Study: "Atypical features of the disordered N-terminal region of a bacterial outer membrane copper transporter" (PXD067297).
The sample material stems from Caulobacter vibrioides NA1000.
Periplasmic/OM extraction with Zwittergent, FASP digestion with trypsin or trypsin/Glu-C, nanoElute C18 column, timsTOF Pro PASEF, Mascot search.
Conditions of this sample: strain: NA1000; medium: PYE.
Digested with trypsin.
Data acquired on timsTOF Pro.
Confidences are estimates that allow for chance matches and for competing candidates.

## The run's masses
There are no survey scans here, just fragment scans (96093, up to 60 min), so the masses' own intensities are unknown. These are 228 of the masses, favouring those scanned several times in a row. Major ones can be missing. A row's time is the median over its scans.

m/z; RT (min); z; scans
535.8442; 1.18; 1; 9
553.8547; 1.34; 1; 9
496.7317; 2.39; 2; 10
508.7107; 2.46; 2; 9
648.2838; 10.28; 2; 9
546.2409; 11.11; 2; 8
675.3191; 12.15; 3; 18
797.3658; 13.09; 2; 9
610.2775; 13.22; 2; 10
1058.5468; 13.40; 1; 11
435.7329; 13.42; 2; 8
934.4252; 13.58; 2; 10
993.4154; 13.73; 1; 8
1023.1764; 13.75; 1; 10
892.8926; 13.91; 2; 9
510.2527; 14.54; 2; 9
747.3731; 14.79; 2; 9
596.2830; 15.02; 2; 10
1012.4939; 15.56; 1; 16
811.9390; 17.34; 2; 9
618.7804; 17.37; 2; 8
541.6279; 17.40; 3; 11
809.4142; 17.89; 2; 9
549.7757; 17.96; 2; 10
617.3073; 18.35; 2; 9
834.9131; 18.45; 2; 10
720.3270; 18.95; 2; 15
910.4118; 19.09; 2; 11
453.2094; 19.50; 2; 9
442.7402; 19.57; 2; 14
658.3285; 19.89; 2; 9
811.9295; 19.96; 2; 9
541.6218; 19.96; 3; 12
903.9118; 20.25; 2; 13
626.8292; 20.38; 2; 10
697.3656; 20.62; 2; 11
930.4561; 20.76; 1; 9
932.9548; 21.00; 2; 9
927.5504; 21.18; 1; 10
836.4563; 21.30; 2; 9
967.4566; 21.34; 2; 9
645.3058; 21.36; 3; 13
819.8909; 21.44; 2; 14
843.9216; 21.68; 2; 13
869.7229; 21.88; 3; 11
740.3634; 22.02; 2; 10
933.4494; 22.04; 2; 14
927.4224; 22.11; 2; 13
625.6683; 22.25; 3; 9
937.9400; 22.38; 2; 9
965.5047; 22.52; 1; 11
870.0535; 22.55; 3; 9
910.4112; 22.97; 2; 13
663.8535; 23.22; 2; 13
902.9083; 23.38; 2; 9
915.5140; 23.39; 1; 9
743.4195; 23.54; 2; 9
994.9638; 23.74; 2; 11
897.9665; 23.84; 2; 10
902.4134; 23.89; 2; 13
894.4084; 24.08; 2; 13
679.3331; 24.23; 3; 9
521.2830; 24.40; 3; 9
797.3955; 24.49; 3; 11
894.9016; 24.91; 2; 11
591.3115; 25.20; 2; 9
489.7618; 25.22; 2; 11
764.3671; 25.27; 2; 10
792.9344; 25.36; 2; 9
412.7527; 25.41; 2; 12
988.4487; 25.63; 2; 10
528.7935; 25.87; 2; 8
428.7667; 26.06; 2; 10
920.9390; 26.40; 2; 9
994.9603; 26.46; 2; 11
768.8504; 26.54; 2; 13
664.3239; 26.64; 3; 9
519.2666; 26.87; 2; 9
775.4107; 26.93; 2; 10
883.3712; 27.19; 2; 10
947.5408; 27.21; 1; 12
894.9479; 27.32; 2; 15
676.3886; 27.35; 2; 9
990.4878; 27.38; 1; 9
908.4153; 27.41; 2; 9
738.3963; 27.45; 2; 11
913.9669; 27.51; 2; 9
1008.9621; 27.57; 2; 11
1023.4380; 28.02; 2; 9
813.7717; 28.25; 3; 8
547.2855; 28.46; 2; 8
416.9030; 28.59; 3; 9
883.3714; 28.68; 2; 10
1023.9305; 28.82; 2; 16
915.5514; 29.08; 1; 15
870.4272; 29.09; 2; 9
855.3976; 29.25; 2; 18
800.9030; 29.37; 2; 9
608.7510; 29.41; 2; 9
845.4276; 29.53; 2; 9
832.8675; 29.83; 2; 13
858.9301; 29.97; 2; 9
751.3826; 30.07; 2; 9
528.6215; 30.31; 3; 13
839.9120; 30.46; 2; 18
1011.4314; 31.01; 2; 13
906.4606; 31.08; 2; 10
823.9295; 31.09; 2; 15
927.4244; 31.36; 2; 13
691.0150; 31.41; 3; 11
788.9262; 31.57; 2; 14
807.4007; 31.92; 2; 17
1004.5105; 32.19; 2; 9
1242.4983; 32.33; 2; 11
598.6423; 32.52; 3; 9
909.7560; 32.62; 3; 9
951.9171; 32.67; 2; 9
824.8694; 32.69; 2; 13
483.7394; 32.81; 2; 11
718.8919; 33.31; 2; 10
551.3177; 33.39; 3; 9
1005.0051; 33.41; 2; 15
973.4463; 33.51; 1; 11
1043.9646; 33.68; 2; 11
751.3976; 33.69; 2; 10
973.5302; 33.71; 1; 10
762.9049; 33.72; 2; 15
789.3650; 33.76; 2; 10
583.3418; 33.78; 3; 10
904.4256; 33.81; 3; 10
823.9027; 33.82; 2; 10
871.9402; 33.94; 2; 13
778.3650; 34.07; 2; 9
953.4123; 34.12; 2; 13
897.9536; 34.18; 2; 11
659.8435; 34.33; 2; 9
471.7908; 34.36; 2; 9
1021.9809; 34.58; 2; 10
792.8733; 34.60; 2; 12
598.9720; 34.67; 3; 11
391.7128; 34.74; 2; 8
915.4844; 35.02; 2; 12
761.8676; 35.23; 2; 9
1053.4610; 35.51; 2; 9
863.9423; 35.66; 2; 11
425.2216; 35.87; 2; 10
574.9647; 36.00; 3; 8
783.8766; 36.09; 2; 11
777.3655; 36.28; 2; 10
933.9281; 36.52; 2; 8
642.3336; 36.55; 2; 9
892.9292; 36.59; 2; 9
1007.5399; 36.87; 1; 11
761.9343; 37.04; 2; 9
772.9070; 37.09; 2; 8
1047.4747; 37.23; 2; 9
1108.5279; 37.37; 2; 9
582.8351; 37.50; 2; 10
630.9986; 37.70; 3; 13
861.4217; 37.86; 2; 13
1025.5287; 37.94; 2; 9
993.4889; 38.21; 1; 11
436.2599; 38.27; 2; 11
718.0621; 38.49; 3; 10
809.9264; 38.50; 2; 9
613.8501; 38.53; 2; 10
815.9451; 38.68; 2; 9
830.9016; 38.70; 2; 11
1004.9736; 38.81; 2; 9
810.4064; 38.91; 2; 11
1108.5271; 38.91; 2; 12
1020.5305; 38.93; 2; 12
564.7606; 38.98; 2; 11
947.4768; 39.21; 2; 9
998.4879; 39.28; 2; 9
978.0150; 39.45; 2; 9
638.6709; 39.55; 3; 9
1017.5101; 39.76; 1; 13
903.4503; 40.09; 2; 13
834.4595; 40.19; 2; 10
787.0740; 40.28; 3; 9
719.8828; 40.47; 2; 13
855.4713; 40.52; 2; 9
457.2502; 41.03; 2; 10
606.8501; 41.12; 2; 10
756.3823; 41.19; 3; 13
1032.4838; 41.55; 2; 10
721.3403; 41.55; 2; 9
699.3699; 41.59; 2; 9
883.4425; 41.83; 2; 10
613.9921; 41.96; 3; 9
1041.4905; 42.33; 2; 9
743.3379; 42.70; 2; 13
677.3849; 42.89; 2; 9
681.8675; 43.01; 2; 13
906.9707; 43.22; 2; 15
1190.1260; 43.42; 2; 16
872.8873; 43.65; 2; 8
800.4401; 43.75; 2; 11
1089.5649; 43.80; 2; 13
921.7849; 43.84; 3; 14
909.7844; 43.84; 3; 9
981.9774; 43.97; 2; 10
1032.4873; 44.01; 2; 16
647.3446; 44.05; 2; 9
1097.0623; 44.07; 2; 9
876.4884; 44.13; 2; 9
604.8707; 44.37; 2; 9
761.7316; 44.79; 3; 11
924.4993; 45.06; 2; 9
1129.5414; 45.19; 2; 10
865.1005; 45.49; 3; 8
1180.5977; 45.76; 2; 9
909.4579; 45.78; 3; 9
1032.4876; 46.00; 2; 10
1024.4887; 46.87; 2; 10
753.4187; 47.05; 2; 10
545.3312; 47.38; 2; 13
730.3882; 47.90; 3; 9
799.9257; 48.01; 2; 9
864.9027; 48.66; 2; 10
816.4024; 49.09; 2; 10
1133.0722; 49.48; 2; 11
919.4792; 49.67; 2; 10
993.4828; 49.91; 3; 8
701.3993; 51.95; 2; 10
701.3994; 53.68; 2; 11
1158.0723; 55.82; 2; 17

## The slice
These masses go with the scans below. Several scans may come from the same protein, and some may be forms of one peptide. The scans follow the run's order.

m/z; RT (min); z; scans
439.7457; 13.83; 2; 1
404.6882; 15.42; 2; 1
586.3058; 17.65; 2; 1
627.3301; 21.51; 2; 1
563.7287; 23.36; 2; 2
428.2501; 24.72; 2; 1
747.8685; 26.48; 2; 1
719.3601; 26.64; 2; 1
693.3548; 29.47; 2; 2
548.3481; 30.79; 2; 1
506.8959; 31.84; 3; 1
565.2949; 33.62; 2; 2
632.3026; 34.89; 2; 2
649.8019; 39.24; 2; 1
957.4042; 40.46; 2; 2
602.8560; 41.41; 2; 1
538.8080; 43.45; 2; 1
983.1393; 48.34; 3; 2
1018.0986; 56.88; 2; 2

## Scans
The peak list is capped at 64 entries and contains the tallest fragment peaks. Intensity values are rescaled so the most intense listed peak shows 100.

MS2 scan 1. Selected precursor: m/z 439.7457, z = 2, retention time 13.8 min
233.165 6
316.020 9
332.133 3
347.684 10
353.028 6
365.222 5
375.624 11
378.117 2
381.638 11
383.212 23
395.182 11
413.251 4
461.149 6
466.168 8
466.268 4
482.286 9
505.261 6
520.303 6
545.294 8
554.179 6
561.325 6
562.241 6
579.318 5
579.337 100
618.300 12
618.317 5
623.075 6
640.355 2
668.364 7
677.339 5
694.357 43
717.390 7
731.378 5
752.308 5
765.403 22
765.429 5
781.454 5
Labelled peaks: 347.68 is y6++ | 383.21 is y3 | 482.29 is y4 | 579.34 is y5 | 677.34 is y6-NH3 | 694.36 is y6 | 765.40 is y7
Top candidate: LADPVAHR
Probability correct: 0.99
Alternatives: none in contention

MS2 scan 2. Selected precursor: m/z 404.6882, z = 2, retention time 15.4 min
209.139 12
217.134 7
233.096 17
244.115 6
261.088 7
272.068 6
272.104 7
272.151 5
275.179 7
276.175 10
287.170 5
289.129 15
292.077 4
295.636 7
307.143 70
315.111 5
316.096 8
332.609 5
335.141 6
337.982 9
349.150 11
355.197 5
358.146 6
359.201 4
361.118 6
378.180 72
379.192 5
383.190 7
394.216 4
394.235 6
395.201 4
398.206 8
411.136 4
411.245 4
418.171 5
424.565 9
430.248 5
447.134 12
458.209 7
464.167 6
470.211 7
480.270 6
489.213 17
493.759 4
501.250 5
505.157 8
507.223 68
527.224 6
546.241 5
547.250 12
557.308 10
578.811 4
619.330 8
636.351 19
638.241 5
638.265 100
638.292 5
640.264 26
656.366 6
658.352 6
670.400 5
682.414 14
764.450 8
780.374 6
Labelled peaks: 233.10 is internal-ME-CO | 261.09 is internal-ME | 307.14 is y2 | 361.12 is internal-EAC[Carbamidomethyl] | 378.18 is y3 | 489.21 is y4-H2O | 507.22 is y4 | 638.27 is y5
Top candidate: GLMEAC[Carbamidomethyl]K
Probability correct: 0.95
Alternatives: none in contention

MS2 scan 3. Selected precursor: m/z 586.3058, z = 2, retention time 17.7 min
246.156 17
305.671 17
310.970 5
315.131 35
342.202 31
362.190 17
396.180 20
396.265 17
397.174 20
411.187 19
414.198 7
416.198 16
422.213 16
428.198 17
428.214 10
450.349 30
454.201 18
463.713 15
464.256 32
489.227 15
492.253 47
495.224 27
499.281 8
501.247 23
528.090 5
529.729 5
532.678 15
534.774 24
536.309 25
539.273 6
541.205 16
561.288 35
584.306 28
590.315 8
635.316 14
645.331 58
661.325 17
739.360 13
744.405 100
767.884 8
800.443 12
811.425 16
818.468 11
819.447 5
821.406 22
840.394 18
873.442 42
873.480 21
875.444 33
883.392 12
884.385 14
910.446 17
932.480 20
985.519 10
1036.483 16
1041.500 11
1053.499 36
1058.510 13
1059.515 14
Labelled peaks: 246.16 is y2 | 315.13 is internal-GQE | 411.19 is b4-NH3 | 414.20 is internal-GQEV | 428.21 is b4 | 492.25 is y9-H2O++ | 501.25 is y9++ | 584.31 is b6 | 645.33 is y6 | 744.41 is y7 | 811.43 is b8 | 873.44 is y8 | 1041.50 is y10-NH3 | 1058.51 is y10 | 1059.52 is y10 iso1
Top candidate: IGQEVGVQDAR
Probability correct: 0.99
Alternatives: none in contention

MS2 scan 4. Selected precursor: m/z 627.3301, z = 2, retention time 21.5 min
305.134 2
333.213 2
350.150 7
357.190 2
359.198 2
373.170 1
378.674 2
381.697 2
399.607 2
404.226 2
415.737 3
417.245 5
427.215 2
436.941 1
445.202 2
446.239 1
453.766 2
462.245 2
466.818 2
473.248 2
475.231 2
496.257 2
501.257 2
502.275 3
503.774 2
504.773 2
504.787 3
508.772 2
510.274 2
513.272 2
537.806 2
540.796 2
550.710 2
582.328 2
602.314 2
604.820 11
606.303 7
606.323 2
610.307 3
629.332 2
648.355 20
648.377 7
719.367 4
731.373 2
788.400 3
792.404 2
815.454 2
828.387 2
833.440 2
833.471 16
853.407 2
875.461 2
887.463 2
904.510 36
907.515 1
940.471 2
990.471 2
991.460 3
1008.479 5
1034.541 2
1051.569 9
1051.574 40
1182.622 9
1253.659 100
Labelled peaks: 333.21 is y3 | 350.15 is b3 | 404.23 is internal-FAK[Carbamidomethyl] | 417.25 is y7++ | 606.30 is b5 | 648.36 is y6 | 792.40 is b7 | 815.45 is y7-H2O | 833.47 is y7 | 904.51 is y8 | 990.47 is b9-H2O | 991.46 is b9-NH3 | 1008.48 is b9 | 1034.54 is y9-NH3 | 1051.57 is y9 | 1182.62 is y10 | 1253.66 is p
Top candidate: AMFAK[Carbamidomethyl]SVESVK
Probability correct: 0.90
Alternatives: none in contention

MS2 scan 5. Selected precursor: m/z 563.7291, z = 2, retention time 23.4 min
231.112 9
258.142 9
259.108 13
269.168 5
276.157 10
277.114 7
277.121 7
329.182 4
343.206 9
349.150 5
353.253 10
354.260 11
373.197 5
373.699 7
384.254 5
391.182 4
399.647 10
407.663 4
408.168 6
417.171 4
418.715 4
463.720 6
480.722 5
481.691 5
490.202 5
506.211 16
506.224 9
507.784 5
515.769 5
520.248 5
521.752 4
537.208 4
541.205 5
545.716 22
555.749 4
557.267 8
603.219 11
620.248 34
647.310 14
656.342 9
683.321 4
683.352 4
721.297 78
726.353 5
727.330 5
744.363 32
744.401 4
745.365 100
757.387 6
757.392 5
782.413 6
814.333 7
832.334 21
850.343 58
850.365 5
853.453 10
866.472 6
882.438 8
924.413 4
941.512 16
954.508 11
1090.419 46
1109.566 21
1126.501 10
Labelled peaks: 258.14 is y2-H2O | 259.11 is b2-H2O | 276.16 is y2 | 277.12 is b2 | 391.18 is y3 | 490.20 is y8-H2O++ | 506.21 is y4 | 603.22 is y5-NH3 | 620.25 is y5 | 721.30 is y6 | 832.33 is y7-H2O | 850.34 is y7
Top candidate: EFETNDDEK
Probability correct: 0.99
Alternatives: none in contention

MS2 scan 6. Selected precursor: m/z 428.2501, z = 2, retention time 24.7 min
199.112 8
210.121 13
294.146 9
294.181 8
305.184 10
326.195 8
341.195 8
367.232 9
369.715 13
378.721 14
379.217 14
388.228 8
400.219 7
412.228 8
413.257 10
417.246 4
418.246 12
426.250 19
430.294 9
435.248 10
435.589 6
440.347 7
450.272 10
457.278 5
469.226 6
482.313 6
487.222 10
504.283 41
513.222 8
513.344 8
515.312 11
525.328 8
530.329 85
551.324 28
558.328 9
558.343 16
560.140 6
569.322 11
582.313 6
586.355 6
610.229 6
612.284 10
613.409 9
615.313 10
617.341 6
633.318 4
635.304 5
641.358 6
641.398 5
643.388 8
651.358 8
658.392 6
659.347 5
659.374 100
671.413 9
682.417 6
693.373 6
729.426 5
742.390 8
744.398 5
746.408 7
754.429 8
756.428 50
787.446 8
Labelled peaks: 369.72 is y6-H2O++ | 378.72 is y6++ | 400.22 is y3-NH3 | 417.25 is y3 | 530.33 is y4 | 582.31 is internal-PEIIE | 641.36 is y5-H2O | 659.37 is y5 | 756.43 is y6
Top candidate: VPEIIER
Probability correct: 0.95
Alternatives: none in contention

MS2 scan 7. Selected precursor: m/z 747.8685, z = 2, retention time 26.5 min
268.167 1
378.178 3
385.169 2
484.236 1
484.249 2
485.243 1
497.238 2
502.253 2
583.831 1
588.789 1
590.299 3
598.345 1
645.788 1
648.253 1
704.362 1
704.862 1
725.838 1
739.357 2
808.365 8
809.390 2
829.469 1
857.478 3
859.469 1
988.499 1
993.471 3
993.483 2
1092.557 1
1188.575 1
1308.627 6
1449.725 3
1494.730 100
Labelled peaks: 378.18 is y3 | 385.17 is b4-H2O | 484.24 is b5-H2O | 497.24 is y8++ | 502.25 is b5 | 590.30 is y10++ | 704.36 is y12++ | 704.86 is y12++ iso1 | 739.36 is p-NH3++ | 808.37 is y7 | 857.48 is b8 | 988.50 is b9 | 993.48 is y8 | 1092.56 is y9 | 1188.58 is b11 | 1308.63 is y11 | 1494.73 is p
Top candidate: SVESVK[Carbamidomethyl]GLMEAC[Carbamidomethyl]K
Probability correct: 0.75
Alternatives: anything else [0.25]

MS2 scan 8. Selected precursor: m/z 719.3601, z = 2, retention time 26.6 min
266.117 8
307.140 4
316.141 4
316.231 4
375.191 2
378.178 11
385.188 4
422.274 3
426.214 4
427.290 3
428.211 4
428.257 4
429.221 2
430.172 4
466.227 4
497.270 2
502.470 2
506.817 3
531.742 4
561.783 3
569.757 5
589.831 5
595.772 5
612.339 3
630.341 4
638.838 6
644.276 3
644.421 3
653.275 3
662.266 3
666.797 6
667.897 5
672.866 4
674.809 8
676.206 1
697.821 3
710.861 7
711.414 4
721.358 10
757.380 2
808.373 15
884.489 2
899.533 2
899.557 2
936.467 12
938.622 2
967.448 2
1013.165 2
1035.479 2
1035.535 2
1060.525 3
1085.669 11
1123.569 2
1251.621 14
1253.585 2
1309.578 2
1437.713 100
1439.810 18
Labelled peaks: 307.14 is y2 | 378.18 is y3 | 561.78 is y10++ | 612.34 is b6-H2O | 630.34 is b6 | 808.37 is y7 | 936.47 is y8 | 1035.54 is y9 | 1060.53 is b10 | 1251.62 is y11
Top candidate: SVESVKGLMEAC[Carbamidomethyl]K
Probability correct: 0.99
Alternatives: none in contention

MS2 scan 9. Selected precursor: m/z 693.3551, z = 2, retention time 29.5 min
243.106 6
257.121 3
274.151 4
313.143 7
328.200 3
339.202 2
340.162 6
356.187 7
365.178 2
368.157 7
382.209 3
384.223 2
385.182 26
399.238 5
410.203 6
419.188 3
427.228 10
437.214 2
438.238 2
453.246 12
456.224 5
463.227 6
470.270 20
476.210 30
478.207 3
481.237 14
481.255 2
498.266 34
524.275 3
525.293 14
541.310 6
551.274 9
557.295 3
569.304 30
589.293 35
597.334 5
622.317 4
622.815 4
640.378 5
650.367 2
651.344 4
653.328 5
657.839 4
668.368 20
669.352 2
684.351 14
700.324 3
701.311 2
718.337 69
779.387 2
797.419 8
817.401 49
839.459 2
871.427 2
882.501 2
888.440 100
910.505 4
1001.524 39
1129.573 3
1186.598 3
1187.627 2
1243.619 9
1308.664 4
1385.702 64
Labelled peaks: 243.11 is internal-GGQ | 257.12 is b4 | 368.16 is b5-NH3 | 385.18 is b5 | 419.19 is y3 | 470.27 is a6 | 476.21 is y4 | 481.24 is b6-NH3 | 498.27 is b6 | 541.31 is a7 | 569.30 is b7 | 589.29 is y5 | 622.32 is y12++ | 622.82 is y12++ iso1 | 640.38 is a8 | 650.37 is b8-H2O | 651.34 is b8-NH3 | 657.84 is y13++ | 668.37 is b8 | 684.35 is p-H2O++ | 700.32 is y6-H2O | 701.31 is y6-NH3 | 718.34 is y6 | 797.42 is b9 | 817.40 is y7 | 871.43 is y8-NH3 | 882.50 is a10 | 888.44 is y8 | 910.51 is b10 | 1001.52 is y9 | 1129.57 is y10 | 1186.60 is y11 | 1243.62 is y12 | 1385.70 is p
Top candidate: AAGGQIAVEIGEDR
Probability correct: 0.99
Alternatives: none in contention

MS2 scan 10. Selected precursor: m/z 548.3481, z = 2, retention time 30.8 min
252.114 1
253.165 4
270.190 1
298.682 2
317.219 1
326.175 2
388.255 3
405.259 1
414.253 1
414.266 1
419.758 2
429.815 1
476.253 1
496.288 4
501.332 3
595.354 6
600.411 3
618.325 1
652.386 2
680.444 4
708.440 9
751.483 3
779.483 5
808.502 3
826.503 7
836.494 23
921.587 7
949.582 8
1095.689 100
Labelled peaks: 253.17 is b2-NH3 | 270.19 is b2 | 317.22 is y3 | 388.26 is y4 | 496.29 is b4 | 501.33 is y5 | 595.35 is b5 | 600.41 is y6 | 680.44 is a6 | 708.44 is b6 | 751.48 is a7 | 779.48 is b7 | 808.50 is y8-H2O | 826.50 is y8 | 836.49 is b8 | 921.59 is a9 | 949.58 is b9 | 1095.69 is p
Top candidate: LRPEVLAGLK
Probability correct: 0.99
Alternatives: none in contention

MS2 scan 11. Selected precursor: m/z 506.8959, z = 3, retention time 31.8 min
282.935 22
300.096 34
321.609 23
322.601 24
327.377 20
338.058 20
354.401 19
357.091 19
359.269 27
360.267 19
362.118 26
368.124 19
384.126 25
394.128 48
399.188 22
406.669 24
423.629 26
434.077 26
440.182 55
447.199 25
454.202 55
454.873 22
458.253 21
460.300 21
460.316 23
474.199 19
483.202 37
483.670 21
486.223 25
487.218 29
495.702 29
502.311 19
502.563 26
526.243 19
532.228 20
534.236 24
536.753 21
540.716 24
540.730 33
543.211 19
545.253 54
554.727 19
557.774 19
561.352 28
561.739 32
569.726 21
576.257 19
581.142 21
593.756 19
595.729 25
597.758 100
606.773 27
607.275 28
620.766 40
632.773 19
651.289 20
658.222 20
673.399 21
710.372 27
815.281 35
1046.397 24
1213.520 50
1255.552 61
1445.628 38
Labelled peaks: none
Top candidate: not identified

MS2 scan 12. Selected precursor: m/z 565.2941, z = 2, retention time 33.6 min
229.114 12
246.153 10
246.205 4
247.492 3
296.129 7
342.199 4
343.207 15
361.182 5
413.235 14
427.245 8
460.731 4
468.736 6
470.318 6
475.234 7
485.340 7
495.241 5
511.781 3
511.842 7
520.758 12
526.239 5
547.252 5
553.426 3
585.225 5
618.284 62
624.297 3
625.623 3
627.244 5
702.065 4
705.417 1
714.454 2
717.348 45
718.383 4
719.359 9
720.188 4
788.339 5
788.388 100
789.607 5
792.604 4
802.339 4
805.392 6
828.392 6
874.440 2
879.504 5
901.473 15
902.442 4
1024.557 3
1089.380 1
Labelled peaks: 229.11 is b2 | 246.15 is y2 | 342.20 is b3 | 361.18 is y3 | 413.24 is b4 | 547.25 is y5 | 618.28 is y6 | 717.35 is y7 | 788.39 is y8 | 901.47 is y9
Top candidate: DLIAVAADDAR
Probability correct: 0.99
Alternatives: none in contention

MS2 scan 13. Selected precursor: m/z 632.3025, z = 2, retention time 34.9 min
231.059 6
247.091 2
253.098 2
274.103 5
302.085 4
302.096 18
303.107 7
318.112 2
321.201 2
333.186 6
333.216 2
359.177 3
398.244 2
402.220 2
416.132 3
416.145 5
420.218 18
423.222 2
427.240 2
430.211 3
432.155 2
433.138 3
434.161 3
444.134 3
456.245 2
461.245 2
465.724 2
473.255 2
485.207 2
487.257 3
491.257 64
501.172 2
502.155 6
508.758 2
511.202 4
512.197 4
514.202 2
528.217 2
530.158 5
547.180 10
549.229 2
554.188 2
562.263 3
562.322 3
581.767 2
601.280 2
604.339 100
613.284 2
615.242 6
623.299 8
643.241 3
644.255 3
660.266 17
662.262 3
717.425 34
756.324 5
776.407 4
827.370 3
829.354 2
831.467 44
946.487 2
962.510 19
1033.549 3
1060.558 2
Labelled peaks: 231.06 is b2 | 274.10 is a3 | 302.10 is b3 | 318.11 is internal-DAM | 333.19 is y3 | 359.18 is internal-MNL | 420.22 is y4 | 430.21 is internal-AMNL | 432.16 is internal-DAMN | 433.14 is b4 | 491.26 is y5 | 508.76 is y10-NH3++ | 530.16 is b5-NH3 | 547.18 is b5 | 604.34 is y6 | 623.30 is p-H2O++ | 643.24 is b6-NH3 | 660.27 is b6 | 717.43 is y7 | 756.32 is b7-NH3 | 827.37 is b8-NH3 | 831.47 is y8 | 962.51 is y9 | 1033.55 is y10
Top candidate: DDAMNLIASSAR
Probability correct: 0.99
Alternatives: none in contention

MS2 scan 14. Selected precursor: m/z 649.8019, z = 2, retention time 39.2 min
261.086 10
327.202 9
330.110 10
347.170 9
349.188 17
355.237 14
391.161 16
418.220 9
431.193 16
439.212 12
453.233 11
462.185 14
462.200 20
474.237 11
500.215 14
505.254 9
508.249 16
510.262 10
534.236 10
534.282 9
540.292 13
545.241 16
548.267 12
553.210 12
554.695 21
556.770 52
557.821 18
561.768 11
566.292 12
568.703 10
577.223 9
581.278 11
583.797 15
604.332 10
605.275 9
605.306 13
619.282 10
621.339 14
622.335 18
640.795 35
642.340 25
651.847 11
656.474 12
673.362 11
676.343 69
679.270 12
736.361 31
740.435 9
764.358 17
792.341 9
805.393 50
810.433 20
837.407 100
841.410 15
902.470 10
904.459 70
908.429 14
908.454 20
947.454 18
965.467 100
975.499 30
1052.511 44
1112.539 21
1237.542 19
Labelled peaks: 391.16 is b4 | 462.20 is b5 | 474.24 is y9-H2O++ | 508.25 is y4 | 545.24 is b6-H2O | 548.27 is y10-NH3++ | 556.77 is y10++ | 605.28 is y11-H2O++ | 621.34 is y5 | 640.80 is p-H2O++ | 736.36 is y6 | 837.41 is y7 | 908.45 is y8 | 947.45 is y9-H2O | 965.47 is y9 | 1112.54 is y10
Top candidate: ADFGATDLDAFR
Probability correct: 0.99
Alternatives: none in contention

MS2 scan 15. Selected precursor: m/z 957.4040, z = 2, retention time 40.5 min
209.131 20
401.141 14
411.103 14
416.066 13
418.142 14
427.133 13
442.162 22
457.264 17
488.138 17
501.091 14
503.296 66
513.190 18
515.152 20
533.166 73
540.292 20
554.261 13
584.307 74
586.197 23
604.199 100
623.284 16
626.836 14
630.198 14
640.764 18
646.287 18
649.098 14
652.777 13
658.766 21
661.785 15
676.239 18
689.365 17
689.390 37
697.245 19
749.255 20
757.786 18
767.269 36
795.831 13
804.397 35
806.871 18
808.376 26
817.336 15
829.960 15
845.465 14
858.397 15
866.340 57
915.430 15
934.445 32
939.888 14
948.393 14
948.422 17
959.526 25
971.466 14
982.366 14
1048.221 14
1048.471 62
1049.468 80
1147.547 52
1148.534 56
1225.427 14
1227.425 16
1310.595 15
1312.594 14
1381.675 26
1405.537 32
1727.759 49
Labelled peaks: 418.14 is internal-ADC[Carbamidomethyl]A | 503.30 is y5 | 515.15 is b5-H2O | 533.17 is b5 | 586.20 is b6-H2O | 604.20 is b6 | 689.37 is y6 | 749.26 is b7-H2O | 767.27 is b7 | 804.40 is y7 | 806.87 is y14++ | 866.34 is b8 | 915.43 is y8-H2O | 948.39 is p-H2O++ | 1048.47 is y9 | 1049.47 is y9 iso1 | 1147.55 is y10 | 1225.43 is b11 | 1310.60 is y11 | 1727.76 is y15
Top candidate: DADC[Carbamidomethyl]AAYVDEDWGSLAR
Probability correct: 0.99
Alternatives: none in contention

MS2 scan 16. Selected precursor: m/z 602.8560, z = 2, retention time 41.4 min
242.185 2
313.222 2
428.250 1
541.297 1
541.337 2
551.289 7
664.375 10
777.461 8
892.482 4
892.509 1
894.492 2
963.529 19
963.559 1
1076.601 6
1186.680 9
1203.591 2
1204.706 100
Labelled peaks: 242.19 is b2 | 313.22 is b3 | 428.25 is b4 | 541.34 is b5 | 551.29 is y4 | 664.38 is y5 | 777.46 is y6 | 892.48 is y7 | 963.53 is y8 | 1076.60 is y9 | 1204.71 is p
Top candidate: KLADLLQFTR
Probability correct: 0.99
Alternatives: none in contention

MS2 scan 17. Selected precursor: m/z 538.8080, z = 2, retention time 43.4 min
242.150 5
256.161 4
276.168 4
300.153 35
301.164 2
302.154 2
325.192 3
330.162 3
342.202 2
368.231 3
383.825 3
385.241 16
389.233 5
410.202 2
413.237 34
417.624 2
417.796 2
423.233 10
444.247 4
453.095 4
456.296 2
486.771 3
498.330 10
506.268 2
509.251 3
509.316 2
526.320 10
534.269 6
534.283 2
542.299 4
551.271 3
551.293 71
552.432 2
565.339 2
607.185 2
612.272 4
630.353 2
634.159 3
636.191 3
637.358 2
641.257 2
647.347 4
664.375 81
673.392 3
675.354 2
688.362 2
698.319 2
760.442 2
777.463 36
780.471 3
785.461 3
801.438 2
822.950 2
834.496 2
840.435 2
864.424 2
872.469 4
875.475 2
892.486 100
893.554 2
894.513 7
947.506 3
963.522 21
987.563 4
Against scan 16, this peptide measures about 128.10 Da lighter. Shared peaks include scan 16's y4, y5, y6, y7 and y8. Shifted by that mass: scan 16's b4 to 300.15 (b3 here), b5 to 413.24 (b4 here).
Labelled peaks: 242.15 is internal-LQ | 276.17 is y2 | 300.15 is b3 | 342.20 is internal-DLL | 385.24 is a4 | 389.23 is y6++ | 413.24 is b4 | 423.23 is y3 | 498.33 is a5 | 526.32 is b5 | 534.27 is y4-NH3 | 551.29 is y4 | 637.36 is b6-NH3 | 647.35 is y5-NH3 | 664.38 is y5 | 760.44 is y6-NH3 | 777.46 is y6 | 801.44 is b7 | 892.49 is y7 | 963.52 is y8
Top candidate: LADLLQFTR
Probability correct: 0.99
Alternatives: none in contention

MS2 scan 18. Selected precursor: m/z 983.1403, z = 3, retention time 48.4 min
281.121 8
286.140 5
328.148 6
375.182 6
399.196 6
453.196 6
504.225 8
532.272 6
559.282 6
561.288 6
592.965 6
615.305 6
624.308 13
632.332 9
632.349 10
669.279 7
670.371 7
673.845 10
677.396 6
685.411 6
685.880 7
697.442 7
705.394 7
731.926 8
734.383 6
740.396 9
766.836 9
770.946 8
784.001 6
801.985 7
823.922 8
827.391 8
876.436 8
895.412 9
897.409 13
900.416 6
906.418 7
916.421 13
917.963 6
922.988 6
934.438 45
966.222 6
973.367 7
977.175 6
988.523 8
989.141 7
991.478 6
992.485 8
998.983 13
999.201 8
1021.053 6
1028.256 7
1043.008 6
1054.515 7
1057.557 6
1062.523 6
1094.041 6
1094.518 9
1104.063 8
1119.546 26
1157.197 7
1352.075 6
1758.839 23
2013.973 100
Labelled peaks: 286.14 is internal-ADV | 532.27 is b5 | 615.31 is y12-H2O++ | 624.31 is y12++ | 632.35 is y6 | 673.85 is y13++ | 916.42 is b9-H2O | 934.44 is b9 | 998.98 is y20-NH3++ | 1043.01 is y21++ | 1062.52 is y10 | 1119.55 is y11 | 1758.84 is y17 | 2013.97 is y20
Top candidate: TETVTETTAPASPEADVQGPDFAAMLAAR
Probability correct: 0.90
Alternatives: none in contention

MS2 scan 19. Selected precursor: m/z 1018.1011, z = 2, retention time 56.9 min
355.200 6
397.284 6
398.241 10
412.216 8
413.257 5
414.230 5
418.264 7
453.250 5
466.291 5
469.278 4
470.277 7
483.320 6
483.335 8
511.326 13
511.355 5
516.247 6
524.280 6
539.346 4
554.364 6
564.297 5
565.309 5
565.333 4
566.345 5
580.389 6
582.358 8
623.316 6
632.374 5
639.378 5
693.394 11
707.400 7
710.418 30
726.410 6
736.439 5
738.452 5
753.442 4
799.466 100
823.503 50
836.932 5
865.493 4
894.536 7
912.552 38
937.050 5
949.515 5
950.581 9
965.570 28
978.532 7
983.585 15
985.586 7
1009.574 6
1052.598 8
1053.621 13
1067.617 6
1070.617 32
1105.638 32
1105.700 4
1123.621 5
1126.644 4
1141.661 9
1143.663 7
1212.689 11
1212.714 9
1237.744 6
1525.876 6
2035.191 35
Labelled peaks: 398.24 is b4 | 418.26 is y4 | 511.33 is b5 | 554.36 is a6 | 565.33 is b6-NH3 | 582.36 is b6 | 693.39 is b7-NH3 | 710.42 is b7 | 799.47 is y9 | 823.50 is b8 | 894.54 is b9 | 912.55 is y10 | 965.57 is b10 | 983.59 is y11 | 1009.57 is p-NH3++ | 1052.60 is b11 | 1070.62 is y12 | 1105.64 is b12-H2O | 1141.66 is y13 | 1212.69 is y14 | 2035.19 is p
Top candidate: AVLNIAQIAASALPAGGVATVK
Probability correct: 0.99
Alternatives: none in contention

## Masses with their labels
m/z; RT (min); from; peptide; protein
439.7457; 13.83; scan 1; LADPVAHR; recG
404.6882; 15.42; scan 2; GLMEAC[Carbamidomethyl]K; mdh
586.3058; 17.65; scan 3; IGQEVGVQDAR; Lysozyme inhibitor LprI-like N-terminal domain-containing protein (A0A0H3CCB9)
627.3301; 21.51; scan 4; AMFAK[Carbamidomethyl]SVESVK; mdh
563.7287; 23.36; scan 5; EFETNDDEK; mdh
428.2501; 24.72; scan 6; VPEIIER; recG
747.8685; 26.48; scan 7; SVESVK[Carbamidomethyl]GLMEAC[Carbamidomethyl]K (uncertain); mdh, if the peptide is right
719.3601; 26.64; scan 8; SVESVKGLMEAC[Carbamidomethyl]K; mdh
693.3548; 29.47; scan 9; AAGGQIAVEIGEDR; chpT
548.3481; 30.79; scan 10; LRPEVLAGLK; chpT
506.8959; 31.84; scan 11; unknown; -
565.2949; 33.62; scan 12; DLIAVAADDAR; recG
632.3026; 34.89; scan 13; DDAMNLIASSAR; chpT
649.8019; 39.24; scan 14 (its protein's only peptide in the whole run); ADFGATDLDAFR; Acyl-CoA dehydrogenase (A0A0H3CB66) (rests on one peptide)
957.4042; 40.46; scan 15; DADC[Carbamidomethyl]AAYVDEDWGSLAR; Lysozyme inhibitor LprI-like N-terminal domain-containing protein (A0A0H3CCB9)
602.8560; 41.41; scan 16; KLADLLQFTR; chpT
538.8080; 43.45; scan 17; LADLLQFTR; chpT
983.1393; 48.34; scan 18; TETVTETTAPASPEADVQGPDFAAMLAAR; chpT
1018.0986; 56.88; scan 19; AVLNIAQIAASALPAGGVATVK; chpT

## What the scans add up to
- Scans 1, 6 and 12: 3 peptides of ATP-dependent DNA helicase recG (recG, A0A0H3C9J8). These scans cover residues 467-473 and 644-662 of its 698 residues.
- Scans 2, 4, 5 and 8: 4 peptides of Malate dehydrogenase (mdh, B8GVT2). These scans cover residues 287-313 of its 320 residues. Scan 7 may belong here too.
- Scans 3 and 15: 2 peptides of Lysozyme inhibitor LprI-like N-terminal domain-containing protein (CCNA_03086, A0A0H3CCB9). These scans cover residues 64-74 and 107-123 of its 148 residues.
- Scans 9, 10, 13, 16, 17, 18 and 19: 7 peptides of Histidine phosphotransferase ChpT (chpT, A0A0H3CDR5). These scans cover residues 2-30, 59-80, 128-149, 170-179 and 203-216 of its 225 residues.